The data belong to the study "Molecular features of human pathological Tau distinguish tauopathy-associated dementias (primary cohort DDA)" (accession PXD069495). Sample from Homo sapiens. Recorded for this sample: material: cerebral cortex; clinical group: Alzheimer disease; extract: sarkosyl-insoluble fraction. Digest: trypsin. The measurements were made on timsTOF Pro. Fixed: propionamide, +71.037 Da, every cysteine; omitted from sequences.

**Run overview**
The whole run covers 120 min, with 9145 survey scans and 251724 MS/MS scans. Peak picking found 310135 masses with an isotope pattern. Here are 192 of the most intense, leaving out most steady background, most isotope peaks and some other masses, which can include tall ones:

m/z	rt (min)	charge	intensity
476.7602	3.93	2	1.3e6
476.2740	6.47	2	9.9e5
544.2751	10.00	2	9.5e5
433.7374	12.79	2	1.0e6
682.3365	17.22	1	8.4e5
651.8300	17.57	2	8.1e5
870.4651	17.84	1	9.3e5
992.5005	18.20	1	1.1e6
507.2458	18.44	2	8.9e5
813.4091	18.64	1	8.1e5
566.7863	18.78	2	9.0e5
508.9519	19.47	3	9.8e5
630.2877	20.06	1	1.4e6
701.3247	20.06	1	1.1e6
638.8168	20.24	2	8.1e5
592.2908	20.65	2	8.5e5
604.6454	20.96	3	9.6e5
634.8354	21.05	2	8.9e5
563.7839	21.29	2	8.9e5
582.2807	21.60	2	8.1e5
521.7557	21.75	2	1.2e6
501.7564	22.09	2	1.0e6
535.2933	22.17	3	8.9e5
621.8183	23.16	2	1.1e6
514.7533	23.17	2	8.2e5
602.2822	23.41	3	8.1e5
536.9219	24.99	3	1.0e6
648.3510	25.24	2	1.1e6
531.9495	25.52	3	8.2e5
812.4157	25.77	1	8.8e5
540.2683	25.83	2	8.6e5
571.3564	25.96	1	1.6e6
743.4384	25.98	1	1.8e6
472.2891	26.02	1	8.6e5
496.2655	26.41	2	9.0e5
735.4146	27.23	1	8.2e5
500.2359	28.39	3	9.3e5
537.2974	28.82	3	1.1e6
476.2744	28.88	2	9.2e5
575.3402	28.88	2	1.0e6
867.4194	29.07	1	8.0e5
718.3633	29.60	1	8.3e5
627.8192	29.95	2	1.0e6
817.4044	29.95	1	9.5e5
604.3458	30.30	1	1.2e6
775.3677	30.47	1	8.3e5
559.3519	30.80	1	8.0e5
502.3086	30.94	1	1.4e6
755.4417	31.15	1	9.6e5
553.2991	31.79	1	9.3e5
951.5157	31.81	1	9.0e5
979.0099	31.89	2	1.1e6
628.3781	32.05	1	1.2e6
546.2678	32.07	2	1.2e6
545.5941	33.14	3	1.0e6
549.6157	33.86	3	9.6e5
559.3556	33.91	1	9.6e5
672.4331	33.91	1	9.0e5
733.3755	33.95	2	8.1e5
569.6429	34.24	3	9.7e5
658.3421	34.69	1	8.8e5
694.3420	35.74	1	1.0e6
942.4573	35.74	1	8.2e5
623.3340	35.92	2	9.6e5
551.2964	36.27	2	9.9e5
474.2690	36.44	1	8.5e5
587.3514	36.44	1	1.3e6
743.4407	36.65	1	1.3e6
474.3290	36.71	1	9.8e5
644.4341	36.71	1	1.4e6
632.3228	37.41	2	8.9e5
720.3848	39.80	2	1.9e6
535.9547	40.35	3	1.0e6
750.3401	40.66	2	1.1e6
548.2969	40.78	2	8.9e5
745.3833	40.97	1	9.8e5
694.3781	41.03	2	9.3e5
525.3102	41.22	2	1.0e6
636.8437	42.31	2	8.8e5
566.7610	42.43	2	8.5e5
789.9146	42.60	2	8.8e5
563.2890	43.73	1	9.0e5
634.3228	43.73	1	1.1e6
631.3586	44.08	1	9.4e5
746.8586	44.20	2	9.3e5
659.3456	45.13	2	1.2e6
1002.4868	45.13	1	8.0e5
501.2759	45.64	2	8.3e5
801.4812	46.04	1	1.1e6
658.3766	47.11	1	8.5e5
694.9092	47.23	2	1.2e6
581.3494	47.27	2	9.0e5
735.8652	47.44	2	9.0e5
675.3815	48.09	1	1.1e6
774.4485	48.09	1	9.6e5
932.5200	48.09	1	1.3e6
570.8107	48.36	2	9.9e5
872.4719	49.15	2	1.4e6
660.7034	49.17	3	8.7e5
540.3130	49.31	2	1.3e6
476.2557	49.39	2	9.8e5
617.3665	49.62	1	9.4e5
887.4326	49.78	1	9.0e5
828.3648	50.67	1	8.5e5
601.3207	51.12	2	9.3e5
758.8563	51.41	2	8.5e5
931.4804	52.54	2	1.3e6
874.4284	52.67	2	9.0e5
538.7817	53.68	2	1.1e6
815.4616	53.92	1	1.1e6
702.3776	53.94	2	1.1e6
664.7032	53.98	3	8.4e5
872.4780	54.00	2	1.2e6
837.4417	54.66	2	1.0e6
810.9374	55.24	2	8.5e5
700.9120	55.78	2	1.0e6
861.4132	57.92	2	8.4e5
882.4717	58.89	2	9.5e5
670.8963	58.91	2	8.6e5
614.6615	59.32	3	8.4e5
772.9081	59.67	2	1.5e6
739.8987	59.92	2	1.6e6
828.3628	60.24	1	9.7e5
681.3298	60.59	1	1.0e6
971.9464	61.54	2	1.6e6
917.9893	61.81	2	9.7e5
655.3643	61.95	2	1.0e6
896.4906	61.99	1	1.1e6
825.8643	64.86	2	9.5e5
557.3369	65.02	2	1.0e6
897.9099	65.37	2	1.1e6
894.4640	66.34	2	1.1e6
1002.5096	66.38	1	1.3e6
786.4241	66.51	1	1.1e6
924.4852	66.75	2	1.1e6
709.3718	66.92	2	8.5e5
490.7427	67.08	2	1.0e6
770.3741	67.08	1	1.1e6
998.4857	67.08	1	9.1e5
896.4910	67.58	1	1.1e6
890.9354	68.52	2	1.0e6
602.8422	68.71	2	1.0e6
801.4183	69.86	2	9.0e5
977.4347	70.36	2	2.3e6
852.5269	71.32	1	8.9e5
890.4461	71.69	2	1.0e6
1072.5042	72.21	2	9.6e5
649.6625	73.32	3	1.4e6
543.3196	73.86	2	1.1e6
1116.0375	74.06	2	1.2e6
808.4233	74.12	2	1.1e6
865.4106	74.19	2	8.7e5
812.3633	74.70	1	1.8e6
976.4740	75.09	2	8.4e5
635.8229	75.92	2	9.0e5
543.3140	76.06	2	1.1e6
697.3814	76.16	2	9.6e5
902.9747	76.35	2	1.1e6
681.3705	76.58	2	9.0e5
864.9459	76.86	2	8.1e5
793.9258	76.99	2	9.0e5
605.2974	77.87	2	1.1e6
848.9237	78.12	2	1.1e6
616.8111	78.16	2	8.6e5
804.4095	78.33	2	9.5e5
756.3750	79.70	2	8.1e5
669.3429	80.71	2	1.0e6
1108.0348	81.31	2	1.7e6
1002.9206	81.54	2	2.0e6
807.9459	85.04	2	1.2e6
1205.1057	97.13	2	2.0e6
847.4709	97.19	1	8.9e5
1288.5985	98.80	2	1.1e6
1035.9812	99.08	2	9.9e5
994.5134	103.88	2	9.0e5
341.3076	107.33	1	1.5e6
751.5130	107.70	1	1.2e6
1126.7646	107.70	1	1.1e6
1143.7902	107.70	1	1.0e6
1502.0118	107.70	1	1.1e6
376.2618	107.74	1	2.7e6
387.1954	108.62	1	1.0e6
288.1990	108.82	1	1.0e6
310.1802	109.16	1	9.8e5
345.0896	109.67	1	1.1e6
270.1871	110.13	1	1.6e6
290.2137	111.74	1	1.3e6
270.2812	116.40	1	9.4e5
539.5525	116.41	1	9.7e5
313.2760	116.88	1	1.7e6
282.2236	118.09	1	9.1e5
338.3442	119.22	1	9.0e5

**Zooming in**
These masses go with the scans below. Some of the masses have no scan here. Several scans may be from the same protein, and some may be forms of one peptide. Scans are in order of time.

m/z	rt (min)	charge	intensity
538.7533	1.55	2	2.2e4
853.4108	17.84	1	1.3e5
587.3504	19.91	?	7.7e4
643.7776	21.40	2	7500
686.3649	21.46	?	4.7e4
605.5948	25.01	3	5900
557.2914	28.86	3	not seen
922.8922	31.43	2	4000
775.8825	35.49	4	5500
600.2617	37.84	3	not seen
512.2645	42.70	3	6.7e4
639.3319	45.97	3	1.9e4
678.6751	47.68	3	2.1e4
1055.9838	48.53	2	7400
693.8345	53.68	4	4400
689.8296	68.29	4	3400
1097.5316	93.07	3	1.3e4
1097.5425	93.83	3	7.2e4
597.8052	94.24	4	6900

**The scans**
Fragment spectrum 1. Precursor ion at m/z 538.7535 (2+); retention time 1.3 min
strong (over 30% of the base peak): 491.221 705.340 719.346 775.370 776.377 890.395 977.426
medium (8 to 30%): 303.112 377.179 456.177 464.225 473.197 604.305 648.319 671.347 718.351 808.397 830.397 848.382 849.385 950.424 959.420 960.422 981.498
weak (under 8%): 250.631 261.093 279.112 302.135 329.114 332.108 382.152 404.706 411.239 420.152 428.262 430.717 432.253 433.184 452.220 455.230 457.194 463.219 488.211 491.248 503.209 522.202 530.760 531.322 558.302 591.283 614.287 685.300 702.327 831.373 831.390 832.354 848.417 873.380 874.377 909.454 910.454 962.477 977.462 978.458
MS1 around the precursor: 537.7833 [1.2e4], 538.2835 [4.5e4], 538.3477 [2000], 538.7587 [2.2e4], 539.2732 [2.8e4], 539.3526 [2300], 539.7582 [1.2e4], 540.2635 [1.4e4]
Shortlist:
1) VSDGNINSDR 99%
From: Spectrin beta chain, non-erythrocytic 1 (SPTBN1, Q01082)
Peaks accounted for:
377.179 → y3+
491.221 → y4+
604.305 → y5+
718.351 → y6+
775.370 → y7+
890.395 → y8+
977.426 → y9+
302.135 → b3+
473.197 → b5+
873.380 → y8-NH3+
959.420 → y9-H2O+
456.177 → b5-NH3+
874.377 → y8-NH3+ isotope

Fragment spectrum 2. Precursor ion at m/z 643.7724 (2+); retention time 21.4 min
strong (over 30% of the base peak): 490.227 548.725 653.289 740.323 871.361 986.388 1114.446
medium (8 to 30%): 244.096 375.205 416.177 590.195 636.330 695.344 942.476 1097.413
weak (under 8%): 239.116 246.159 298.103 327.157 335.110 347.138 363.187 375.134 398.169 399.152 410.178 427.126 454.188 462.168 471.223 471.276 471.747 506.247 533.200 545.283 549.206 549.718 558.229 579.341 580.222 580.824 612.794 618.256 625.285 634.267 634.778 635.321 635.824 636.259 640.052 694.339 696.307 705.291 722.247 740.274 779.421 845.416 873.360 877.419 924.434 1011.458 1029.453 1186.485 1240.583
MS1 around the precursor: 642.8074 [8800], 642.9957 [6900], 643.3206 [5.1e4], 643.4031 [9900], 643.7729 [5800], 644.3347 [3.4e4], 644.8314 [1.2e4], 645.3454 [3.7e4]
Shortlist:
1) TAQDMSYDEAR 99%
From: Spectrin beta chain, non-erythrocytic 1 (SPTBN1, Q01082)
Peaks accounted for:
246.159 → y2+
490.227 → y4+
653.289 → y5+
740.323 → y6+
871.361 → y7+
986.388 → y8+
1114.446 → y9+
416.177 → b4+
636.259 → y5-NH3+
1097.413 → y9-NH3+
548.725 → y9-H2O++
549.206 → y9-NH3++
398.169 → b4-H2O+
399.152 → b4-NH3+
375.134 → internal QDM
462.168 → internal QDMS

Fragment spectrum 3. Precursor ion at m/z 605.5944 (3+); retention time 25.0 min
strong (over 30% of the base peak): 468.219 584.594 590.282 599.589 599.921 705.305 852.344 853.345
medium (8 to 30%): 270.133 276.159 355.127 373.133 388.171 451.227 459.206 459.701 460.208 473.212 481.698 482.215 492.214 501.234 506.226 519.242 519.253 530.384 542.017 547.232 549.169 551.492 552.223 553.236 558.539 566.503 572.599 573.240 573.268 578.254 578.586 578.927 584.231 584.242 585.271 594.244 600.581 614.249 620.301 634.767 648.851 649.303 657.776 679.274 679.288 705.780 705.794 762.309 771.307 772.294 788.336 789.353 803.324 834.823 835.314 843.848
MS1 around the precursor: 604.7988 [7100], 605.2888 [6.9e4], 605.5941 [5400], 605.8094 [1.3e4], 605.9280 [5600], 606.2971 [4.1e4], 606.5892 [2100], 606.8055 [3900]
Shortlist:
1) KQEDFMT(-h2o)TM(ox)DANEEK 40%
2) KQEDFMTT(-h2o)M(ox)DANEEK 40%
Positional isomers that this scan does not fully resolve.
From: Spectrin beta chain, non-erythrocytic 1 (SPTBN1, Q01082), if the peptide is right
Peaks accounted for, assuming the first:
276.159 → y2+
519.242 → y4+
590.282 → y5+
705.305 → y6+
852.344 → y7+
584.231 → y10++
657.776 → y11++
843.848 → y14++
501.234 → b4+
482.215 → b8++
705.780 → b12++
834.823 → b14++
388.171 → y3-NH3+
573.240 → y5-NH3+
835.314 → y7-NH3+
771.307 → y13-NH3++
762.309 → b6-NH3+
473.212 → b8-H2O++
599.589 → parent-H2O+++
599.921 → parent-NH3+++

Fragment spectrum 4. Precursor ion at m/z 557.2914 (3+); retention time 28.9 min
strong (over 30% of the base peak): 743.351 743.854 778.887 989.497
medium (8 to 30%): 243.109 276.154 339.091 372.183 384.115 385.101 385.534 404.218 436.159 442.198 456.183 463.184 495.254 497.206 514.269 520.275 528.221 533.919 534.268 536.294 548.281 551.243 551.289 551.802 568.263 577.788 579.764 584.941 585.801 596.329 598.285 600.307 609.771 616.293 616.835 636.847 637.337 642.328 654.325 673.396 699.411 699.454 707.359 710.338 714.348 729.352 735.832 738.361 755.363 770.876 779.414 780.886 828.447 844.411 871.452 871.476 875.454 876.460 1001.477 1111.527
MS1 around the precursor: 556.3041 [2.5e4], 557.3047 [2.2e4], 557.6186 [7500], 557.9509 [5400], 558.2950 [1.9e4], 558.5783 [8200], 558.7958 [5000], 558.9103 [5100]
Shortlist:
1) LVS(-h2o)DGNINSDRIQEK 45%
2) LVSD(-h2o)GNINSDRIQEK 40%
Positional isomers that this scan does not fully resolve.
From: Spectrin beta chain, non-erythrocytic 1 (SPTBN1, Q01082)
Peaks accounted for, assuming the first:
276.154 → y2+
404.218 → y3+
673.396 → y5+
875.454 → y7+
989.497 → y8+
495.254 → y8++
551.802 → y9++
637.337 → y11++
729.352 → y13++
778.887 → y14++
568.263 → b6+
600.307 → y10-NH3++
551.243 → b6-NH3+
551.289 → parent-H2O+++

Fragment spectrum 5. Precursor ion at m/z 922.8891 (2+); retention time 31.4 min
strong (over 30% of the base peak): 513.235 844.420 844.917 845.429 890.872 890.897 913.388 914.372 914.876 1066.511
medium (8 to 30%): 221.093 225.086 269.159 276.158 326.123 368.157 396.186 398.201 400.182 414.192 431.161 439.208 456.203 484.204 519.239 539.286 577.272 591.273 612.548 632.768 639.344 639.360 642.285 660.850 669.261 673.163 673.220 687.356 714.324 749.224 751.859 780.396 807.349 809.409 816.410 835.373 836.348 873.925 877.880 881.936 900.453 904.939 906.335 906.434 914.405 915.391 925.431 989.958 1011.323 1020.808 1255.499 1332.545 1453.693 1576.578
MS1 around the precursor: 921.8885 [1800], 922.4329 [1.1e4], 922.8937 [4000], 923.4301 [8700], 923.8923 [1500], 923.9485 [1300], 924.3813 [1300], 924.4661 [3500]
Shortlist: not identified

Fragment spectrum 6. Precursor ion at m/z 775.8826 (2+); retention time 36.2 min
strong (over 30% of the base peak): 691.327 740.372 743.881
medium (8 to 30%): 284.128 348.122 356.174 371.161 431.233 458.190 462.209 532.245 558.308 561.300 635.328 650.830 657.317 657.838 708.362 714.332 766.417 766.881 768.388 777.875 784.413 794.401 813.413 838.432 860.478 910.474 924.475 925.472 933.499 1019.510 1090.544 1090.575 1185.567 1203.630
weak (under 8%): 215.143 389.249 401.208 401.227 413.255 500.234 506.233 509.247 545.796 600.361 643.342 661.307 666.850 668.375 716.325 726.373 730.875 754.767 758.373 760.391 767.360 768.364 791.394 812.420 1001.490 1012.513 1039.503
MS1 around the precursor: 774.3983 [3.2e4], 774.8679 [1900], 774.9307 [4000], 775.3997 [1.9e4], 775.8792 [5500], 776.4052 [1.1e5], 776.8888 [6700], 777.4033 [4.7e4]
Shortlist:
1) M(ox)AELASNKEWLDK 85%
From: Spectrin beta chain, non-erythrocytic 1 (SPTBN1, Q01082)
Peaks accounted for:
561.300 → y4+
1019.510 → y8+
1090.544 → y9+
1203.630 → y10+
666.850 → y11++
348.122 → b3+
532.245 → b5+
401.208 → y6-NH3++
1001.490 → y8-H2O+
657.838 → y11-H2O++
743.881 → parent-CH4SO++
766.881 → parent-H2O++
767.360 → parent-NH3++

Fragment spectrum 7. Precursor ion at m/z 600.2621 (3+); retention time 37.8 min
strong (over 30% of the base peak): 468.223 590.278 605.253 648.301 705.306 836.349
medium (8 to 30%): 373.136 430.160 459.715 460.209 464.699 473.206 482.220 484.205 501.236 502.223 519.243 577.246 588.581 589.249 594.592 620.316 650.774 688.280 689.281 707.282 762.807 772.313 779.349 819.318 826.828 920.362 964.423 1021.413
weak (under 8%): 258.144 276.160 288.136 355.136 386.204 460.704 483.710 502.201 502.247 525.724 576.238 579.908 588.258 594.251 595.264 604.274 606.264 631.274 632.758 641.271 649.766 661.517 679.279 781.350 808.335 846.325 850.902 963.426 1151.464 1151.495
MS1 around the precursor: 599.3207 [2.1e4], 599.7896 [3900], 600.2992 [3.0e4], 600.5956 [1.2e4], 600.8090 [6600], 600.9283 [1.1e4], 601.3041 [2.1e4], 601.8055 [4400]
Shortlist:
1) KQEDFMT(-h2o)TMDANEEK 50%
2) KQEDFMTT(-h2o)MDANEEK 40%
Positional isomers that this scan does not fully resolve.
From: Spectrin beta chain, non-erythrocytic 1 (SPTBN1, Q01082)
Peaks accounted for, assuming the first:
276.160 → y2+
519.243 → y4+
590.278 → y5+
705.306 → y6+
836.349 → y7+
1151.464 → y10+
576.238 → y10++
649.766 → y11++
707.282 → y12++
386.204 → b3+
501.236 → b4+
648.301 → b5+
779.349 → b6+
963.426 → b8+
482.220 → b8++
605.253 → b10++
826.828 → b14++
258.144 → y2-H2O+
502.223 → y4-NH3+
688.280 → y6-NH3+
819.318 → y7-NH3+
920.362 → y8-NH3+
502.201 → y9-NH3++
641.271 → y11-NH3++
762.807 → y13-H2O++
484.205 → b4-NH3+
631.274 → b5-NH3+
473.206 → b8-H2O++
689.281 → b12-NH3++
594.251 → parent-H2O+++
594.592 → parent-NH3+++
373.136 → internal QED
430.160 → internal DANE

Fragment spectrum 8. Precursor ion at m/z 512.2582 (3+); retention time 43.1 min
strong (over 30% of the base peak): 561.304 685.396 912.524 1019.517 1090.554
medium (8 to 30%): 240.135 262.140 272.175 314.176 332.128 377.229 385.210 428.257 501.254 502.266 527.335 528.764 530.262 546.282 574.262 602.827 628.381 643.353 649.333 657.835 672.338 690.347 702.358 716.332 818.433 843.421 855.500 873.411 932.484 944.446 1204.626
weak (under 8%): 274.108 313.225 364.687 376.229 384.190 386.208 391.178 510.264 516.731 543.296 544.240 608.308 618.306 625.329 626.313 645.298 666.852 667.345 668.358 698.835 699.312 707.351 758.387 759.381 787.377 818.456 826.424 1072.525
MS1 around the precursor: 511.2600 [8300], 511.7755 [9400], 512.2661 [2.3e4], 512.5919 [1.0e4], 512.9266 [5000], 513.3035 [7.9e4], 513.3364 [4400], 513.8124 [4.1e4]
Against scan 6, this peptide measures about 16.00 Da lighter. Recurring here: scan 6's y4+, y8+ and y9+. Moved by the same mass: that scan's b3+ to 332.128.
Shortlist:
1) MAELASNKEWLDK 99%
From: Spectrin beta chain, non-erythrocytic 1 (SPTBN1, Q01082)
Peaks accounted for:
262.140 → y2+
561.304 → y4+
690.347 → y5+
932.484 → y7+
1019.517 → y8+
510.264 → y8++
1090.554 → y9+
702.358 → y12++
332.128 → b3+
543.296 → y4-H2O+
672.338 → y5-H2O+
501.254 → y8-H2O++
657.835 → y11-H2O++
699.312 → b7-H2O+
385.210 → internal AELA
544.240 → internal EWLD

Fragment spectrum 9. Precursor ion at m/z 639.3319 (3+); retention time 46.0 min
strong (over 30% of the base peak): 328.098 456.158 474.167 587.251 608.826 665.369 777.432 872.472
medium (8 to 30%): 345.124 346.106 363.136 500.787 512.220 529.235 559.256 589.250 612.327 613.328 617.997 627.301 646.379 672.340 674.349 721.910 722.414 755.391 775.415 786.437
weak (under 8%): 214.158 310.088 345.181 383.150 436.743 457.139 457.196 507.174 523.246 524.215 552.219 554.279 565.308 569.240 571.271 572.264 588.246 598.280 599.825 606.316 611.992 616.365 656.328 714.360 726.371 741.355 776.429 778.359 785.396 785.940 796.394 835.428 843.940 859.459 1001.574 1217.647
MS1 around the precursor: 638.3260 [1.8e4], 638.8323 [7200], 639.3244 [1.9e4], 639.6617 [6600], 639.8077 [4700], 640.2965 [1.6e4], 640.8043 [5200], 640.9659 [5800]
Shortlist:
1) (fo)-EGMQLISEKPETEAVVK 70%
From: Spectrin beta chain, non-erythrocytic 1 (SPTBN1, Q01082), if the peptide is right
Peaks accounted for:
646.379 → y6+
775.415 → y7+
872.472 → y8+
436.743 → y8++
500.787 → y9++
565.308 → y10++
608.826 → y11++
665.369 → y12++
721.910 → y13++
785.940 → y14++
346.106 → b3+
474.167 → b4+
587.251 → b5+
599.825 → y11-H2O++
777.432 → y14-NH3++
328.098 → b3-H2O+
456.158 → b4-H2O+
457.139 → b4-NH3+
569.240 → b5-H2O+
559.256 → a5+
457.196 → internal PETE
627.301 → internal PETEAV
722.414 → y13++ isotope

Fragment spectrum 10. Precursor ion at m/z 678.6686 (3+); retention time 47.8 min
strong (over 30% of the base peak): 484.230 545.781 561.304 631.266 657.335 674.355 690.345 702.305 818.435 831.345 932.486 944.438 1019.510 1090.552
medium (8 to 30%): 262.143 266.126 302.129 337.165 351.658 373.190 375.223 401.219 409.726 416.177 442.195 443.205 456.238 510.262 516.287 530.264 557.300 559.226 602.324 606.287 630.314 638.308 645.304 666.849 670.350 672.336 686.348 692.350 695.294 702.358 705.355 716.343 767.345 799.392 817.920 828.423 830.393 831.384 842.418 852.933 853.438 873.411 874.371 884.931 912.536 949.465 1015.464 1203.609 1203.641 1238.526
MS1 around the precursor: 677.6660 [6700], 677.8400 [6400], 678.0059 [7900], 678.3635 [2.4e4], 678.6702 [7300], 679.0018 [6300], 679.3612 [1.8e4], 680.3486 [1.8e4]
Against scan 6, the neutral mass is about 483.23 Da heavier. The peaks in common include scan 6's y4+, y8+, y9+, y10+ and y11++. Shifted by that mass: that scan's b3+ to 831.345 (b7+ here), b5+ to 1015.464 (b9+ here).
Shortlist:
1) HQAFM(ox)AELASNKEWLDK 99%
From: Spectrin beta chain, non-erythrocytic 1 (SPTBN1, Q01082)
Peaks accounted for:
262.143 → y2+
375.223 → y3+
561.304 → y4+
690.345 → y5+
818.435 → y6+
409.726 → y6++
932.486 → y7+
1019.510 → y8+
510.262 → y8++
1090.552 → y9+
545.781 → y9++
1203.641 → y10+
602.324 → y10++
666.849 → y11++
702.358 → y12++
884.931 → y15++
266.126 → b2+
337.165 → b3+
484.230 → b4+
631.266 → b5+
702.305 → b6+
351.658 → b6++
831.345 → b7+
416.177 → b7++
944.438 → b8+
1015.464 → b9+
830.393 → b14++
672.336 → y5-H2O+
852.933 → y15-CH4SO++
638.308 → b6-CH4SO+
767.345 → b7-CH4SO+
456.238 → a4+
657.335 → parent-CH4SO+++
853.438 → y15-CH4SO++ isotope

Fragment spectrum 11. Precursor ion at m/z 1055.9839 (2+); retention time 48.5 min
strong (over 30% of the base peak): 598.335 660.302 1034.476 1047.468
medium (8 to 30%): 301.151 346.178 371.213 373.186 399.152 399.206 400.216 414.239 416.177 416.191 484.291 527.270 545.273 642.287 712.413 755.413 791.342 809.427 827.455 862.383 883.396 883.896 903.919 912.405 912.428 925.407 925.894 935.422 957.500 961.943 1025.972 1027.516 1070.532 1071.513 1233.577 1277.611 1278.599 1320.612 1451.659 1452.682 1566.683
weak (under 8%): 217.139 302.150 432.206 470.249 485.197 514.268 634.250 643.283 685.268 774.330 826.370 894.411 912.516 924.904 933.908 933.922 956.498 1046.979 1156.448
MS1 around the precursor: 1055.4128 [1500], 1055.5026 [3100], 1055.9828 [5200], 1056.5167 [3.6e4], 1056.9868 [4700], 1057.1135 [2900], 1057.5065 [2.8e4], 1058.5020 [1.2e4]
Shortlist:
1) MLTAQDMSYDEAR(cit)NLHSK 50%
2) MLTAQDMSYDEARN(deam)LHSK 40%
Positional isomers that this scan does not fully resolve.
From: Spectrin beta chain, non-erythrocytic 1 (SPTBN1, Q01082)
Peaks accounted for, assuming the first:
484.291 → y4+
598.335 → y5+
755.413 → y6+
1070.532 → y9+
1233.577 → y10+
1320.612 → y11+
1451.659 → y12+
1566.683 → y13+
883.396 → y15++
933.922 → y16++
346.178 → b3+
545.273 → b5+
660.302 → b6+
791.342 → b7+
1156.448 → b10+
809.427 → y7-NH3+
924.904 → y16-H2O++
925.407 → y16-NH3++
399.206 → b4-H2O+
527.270 → b5-H2O+
642.287 → b6-H2O+
643.283 → b6-NH3+
774.330 → b7-NH3+
862.383 → b15-NH3++
217.139 → a2+
1046.979 → parent-H2O++
1047.468 → parent-NH3++
301.151 → internal TAQ
416.177 → internal TAQD
883.896 → y15++ isotope

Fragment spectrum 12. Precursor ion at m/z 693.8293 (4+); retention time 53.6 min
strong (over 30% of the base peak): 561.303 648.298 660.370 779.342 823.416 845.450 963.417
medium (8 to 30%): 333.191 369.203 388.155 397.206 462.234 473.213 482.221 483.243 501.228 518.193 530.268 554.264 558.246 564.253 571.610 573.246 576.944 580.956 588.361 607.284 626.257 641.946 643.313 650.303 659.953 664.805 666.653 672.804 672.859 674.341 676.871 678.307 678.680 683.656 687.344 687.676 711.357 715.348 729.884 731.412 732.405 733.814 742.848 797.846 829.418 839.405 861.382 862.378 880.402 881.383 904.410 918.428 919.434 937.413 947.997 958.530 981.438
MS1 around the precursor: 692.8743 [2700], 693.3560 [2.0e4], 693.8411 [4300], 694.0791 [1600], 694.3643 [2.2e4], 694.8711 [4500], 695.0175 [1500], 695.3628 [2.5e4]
Shortlist:
1) KQEDFMTTM(ox)DANEEKINAVVETGR 99%
From: Spectrin beta chain, non-erythrocytic 1 (SPTBN1, Q01082)
Peaks accounted for:
333.191 → y3+
462.234 → y4+
561.303 → y5+
660.370 → y6+
731.412 → y7+
845.450 → y8+
958.530 → y9+
672.859 → y12++
729.884 → y13++
501.228 → b4+
648.298 → b5+
779.342 → b6+
880.402 → b7+
981.438 → b8+
862.378 → b7-H2O+
963.417 → b8-H2O+
482.221 → b8-H2O++

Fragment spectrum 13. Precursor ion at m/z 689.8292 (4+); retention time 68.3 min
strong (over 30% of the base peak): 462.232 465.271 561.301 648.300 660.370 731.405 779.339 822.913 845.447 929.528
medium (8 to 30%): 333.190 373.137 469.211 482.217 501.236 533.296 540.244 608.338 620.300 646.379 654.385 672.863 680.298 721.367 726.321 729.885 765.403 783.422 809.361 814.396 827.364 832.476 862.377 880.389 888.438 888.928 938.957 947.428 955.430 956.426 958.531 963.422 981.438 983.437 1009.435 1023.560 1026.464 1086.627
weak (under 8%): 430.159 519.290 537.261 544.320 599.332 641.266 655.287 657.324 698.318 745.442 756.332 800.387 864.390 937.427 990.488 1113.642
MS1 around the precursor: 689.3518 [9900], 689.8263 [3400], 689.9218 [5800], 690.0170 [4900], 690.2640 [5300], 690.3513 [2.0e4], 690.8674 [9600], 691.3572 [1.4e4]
Compared with scan 12, this peptide measures about 16.00 Da lighter. The peaks in common include scan 12's y4+, y5+, y6+, y7+, y8+, y9+, y12++ and y13++.
Shortlist:
1) KQEDFMTTMDANEEKINAVVETGR 99%
From: Spectrin beta chain, non-erythrocytic 1 (SPTBN1, Q01082)
Peaks accounted for:
333.190 → y3+
462.232 → y4+
561.301 → y5+
660.370 → y6+
731.405 → y7+
845.447 → y8+
958.531 → y9+
1086.627 → y10+
608.338 → y11++
672.863 → y12++
729.885 → y13++
765.403 → y14++
822.913 → y15++
888.438 → y16++
938.957 → y17++
501.236 → b4+
648.300 → b5+
779.339 → b6+
880.389 → b7+
981.438 → b8+
956.426 → b16++
599.332 → y11-H2O++
721.367 → y13-NH3++
814.396 → y15-NH3++
862.377 → b7-H2O+
963.422 → b8-H2O+
482.217 → b8-H2O++
641.266 → b11-NH3++
947.428 → b16-H2O++
373.137 → internal QED
430.159 → internal DANE
Looks chimeric with: APGDQAWTQALPSVIKEEK, charge 3, m/z 690.03; its peaks: y4+ 533.296, b6+ 540.244, y5+ 646.379, b7+ 726.321, y7+ 832.476, y8+ 929.528, b9+ 955.430, b10+ 1026.464

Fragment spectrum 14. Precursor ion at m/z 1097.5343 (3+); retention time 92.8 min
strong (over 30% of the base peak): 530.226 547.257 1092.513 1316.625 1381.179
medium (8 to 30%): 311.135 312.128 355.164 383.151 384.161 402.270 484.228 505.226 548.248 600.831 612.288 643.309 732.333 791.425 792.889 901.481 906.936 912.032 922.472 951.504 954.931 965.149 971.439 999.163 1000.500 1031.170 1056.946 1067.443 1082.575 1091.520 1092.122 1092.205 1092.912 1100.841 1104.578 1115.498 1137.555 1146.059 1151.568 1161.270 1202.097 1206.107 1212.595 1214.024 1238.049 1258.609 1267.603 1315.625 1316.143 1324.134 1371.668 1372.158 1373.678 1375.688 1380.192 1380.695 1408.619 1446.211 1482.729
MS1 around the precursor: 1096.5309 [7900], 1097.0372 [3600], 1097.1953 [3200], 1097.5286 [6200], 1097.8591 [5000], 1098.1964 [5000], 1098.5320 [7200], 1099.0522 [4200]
Shortlist:
1) QAEAFLN(deam)NQEYVLAHTEMPTTLEGAEAAIK 55%
2) QAEAFLNNQ(deam)EYVLAHTEMPTTLEGAEAAIK 15%
3) QAEAFLNN(deam)QEYVLAHTEMPTTLEGAEAAIK 10%
Positional isomers that this scan does not fully resolve.
From: Spectrin beta chain, non-erythrocytic 1 (SPTBN1, Q01082), if the peptide is right
Peaks accounted for, assuming the first:
402.270 → y4+
901.481 → y9+
600.831 → y12++
1137.555 → y21++
1258.609 → y23++
1316.143 → y24++
1446.211 → y26++
1031.170 → y28+++
547.257 → b5+
1408.619 → b12+
1316.625 → b23++
311.135 → b3-H2O+
383.151 → b4-NH3+
530.226 → b5-NH3+
643.309 → b6-NH3+
906.936 → b16-H2O++
971.439 → b17-H2O++
1372.158 → b25-NH3++
1091.520 → parent-H2O+++

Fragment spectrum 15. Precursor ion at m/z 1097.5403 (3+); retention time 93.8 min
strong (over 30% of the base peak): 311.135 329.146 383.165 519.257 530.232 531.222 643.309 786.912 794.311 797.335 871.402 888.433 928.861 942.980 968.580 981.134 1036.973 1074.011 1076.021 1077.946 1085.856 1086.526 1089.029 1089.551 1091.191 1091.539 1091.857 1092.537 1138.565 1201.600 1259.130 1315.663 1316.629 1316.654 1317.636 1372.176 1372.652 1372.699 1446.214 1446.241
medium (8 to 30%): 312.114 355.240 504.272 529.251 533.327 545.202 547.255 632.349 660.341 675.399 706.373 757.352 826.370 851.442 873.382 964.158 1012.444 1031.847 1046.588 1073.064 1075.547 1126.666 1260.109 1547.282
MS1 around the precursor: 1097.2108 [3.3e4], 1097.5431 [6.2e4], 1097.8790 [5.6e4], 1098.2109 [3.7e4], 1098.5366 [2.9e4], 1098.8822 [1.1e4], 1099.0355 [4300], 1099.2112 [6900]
Shortlist:
1) QAEAFLNN(deam)QEYVLAHTEMPTTLEGAEAAIK 35%
2) QAEAFLNNQEYVLAHTEMPTTLEGAEAAIK picked at isotope +1 30%
3) QAEAFLNNQ(deam)EYVLAHTEMPTTLEGAEAAIK 15%
From: Spectrin beta chain, non-erythrocytic 1 (SPTBN1, Q01082), if the peptide is right
Peaks accounted for, assuming the first:
1073.064 → y20++
1201.600 → y22++
1259.130 → y23++
1372.699 → y25++
1446.214 → y26++
329.146 → b3+
547.255 → b5+
660.341 → b6+
1316.629 → b23++
311.135 → b3-H2O+
312.114 → b3-NH3+
383.165 → b4-NH3+
529.251 → b5-H2O+
530.232 → b5-NH3+
643.309 → b6-NH3+
757.352 → b7-NH3+
871.402 → b8-H2O+
1036.973 → b18-H2O++
519.257 → a5+
632.349 → a6+
1091.539 → parent-H2O+++
1091.857 → parent-NH3+++

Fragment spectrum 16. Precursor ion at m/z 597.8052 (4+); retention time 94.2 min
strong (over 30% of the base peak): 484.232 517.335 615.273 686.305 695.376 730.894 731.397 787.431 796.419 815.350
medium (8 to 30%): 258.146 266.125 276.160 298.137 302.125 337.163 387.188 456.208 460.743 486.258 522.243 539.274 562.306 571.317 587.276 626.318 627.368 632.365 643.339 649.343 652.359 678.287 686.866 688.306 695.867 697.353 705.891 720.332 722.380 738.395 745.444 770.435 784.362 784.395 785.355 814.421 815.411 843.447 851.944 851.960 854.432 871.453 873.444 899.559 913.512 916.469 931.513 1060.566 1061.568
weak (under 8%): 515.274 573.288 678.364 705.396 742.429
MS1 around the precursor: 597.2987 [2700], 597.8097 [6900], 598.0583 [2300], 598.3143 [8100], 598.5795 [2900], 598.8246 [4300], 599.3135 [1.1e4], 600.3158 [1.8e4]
Compared with scan 10, the neutral mass is about 354.21 Da heavier. The peaks in common include scan 10's b2+, b3+ and b4+.
Shortlist:
1) HQAFMAELASNKEWLDKIEK 99%
From: Spectrin beta chain, non-erythrocytic 1 (SPTBN1, Q01082)
Peaks accounted for:
276.160 → y2+
517.335 → y4+
632.365 → y5+
745.444 → y6+
931.513 → y7+
1060.566 → y8+
695.376 → y11++
730.894 → y12++
787.431 → y13++
851.960 → y14++
266.125 → b2+
337.163 → b3+
484.232 → b4+
615.273 → b5+
686.305 → b6+
815.350 → b7+
258.146 → y2-H2O+
913.512 → y7-H2O+
643.339 → y10-NH3++
686.866 → y11-NH3++
722.380 → y12-NH3++
843.447 → y14-NH3++
456.208 → b8-NH3++
720.332 → b13-H2O++
587.276 → a5+
486.258 → internal DKIE
731.397 → y12++ isotope

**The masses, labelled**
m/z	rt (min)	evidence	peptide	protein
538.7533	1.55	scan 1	VSDGNINSDR	SPTBN1
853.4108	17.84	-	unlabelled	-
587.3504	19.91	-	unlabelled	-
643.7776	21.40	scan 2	TAQDMSYDEAR	SPTBN1
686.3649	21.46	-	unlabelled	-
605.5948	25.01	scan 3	KQEDFMT(-h2o)TM(ox)DANEEK (only a guess)	SPTBN1, if the peptide is right
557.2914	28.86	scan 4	LVS(-h2o)DGNINSDRIQEK (site uncertain)	SPTBN1
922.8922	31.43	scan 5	unlabelled	-
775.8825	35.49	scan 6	M(ox)AELASNKEWLDK	SPTBN1
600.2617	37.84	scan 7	KQEDFMT(-h2o)TMDANEEK (site uncertain)	SPTBN1
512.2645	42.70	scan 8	MAELASNKEWLDK	SPTBN1
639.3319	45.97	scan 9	(fo)-EGMQLISEKPETEAVVK (uncertain)	SPTBN1, if the peptide is right
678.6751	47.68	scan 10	HQAFM(ox)AELASNKEWLDK	SPTBN1
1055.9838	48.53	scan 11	MLTAQDMSYDEAR(cit)NLHSK (site uncertain)	SPTBN1
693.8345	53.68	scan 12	KQEDFMTTM(ox)DANEEKINAVVETGR	SPTBN1
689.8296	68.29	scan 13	KQEDFMTTMDANEEKINAVVETGR	SPTBN1
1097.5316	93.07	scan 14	QAEAFLN(deam)NQEYVLAHTEMPTTLEGAEAAIK (uncertain)	SPTBN1, if the peptide is right
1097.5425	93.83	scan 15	QAEAFLNN(deam)QEYVLAHTEMPTTLEGAEAAIK (only a guess)	SPTBN1, if the peptide is right
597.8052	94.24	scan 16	HQAFMAELASNKEWLDKIEK	SPTBN1

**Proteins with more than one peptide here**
- Scans 1, 2, 4, 6, 7, 8, 10, 11, 12, 13 and 16: 9 peptides of Spectrin beta chain, non-erythrocytic 1 (SPTBN1, Q01082). These scans cover residues 1210-1233, 1235-1249, 1295-1312 and 1316-1335 of its 2364 residues. Scans 3, 9, 14 and 15 may belong here too.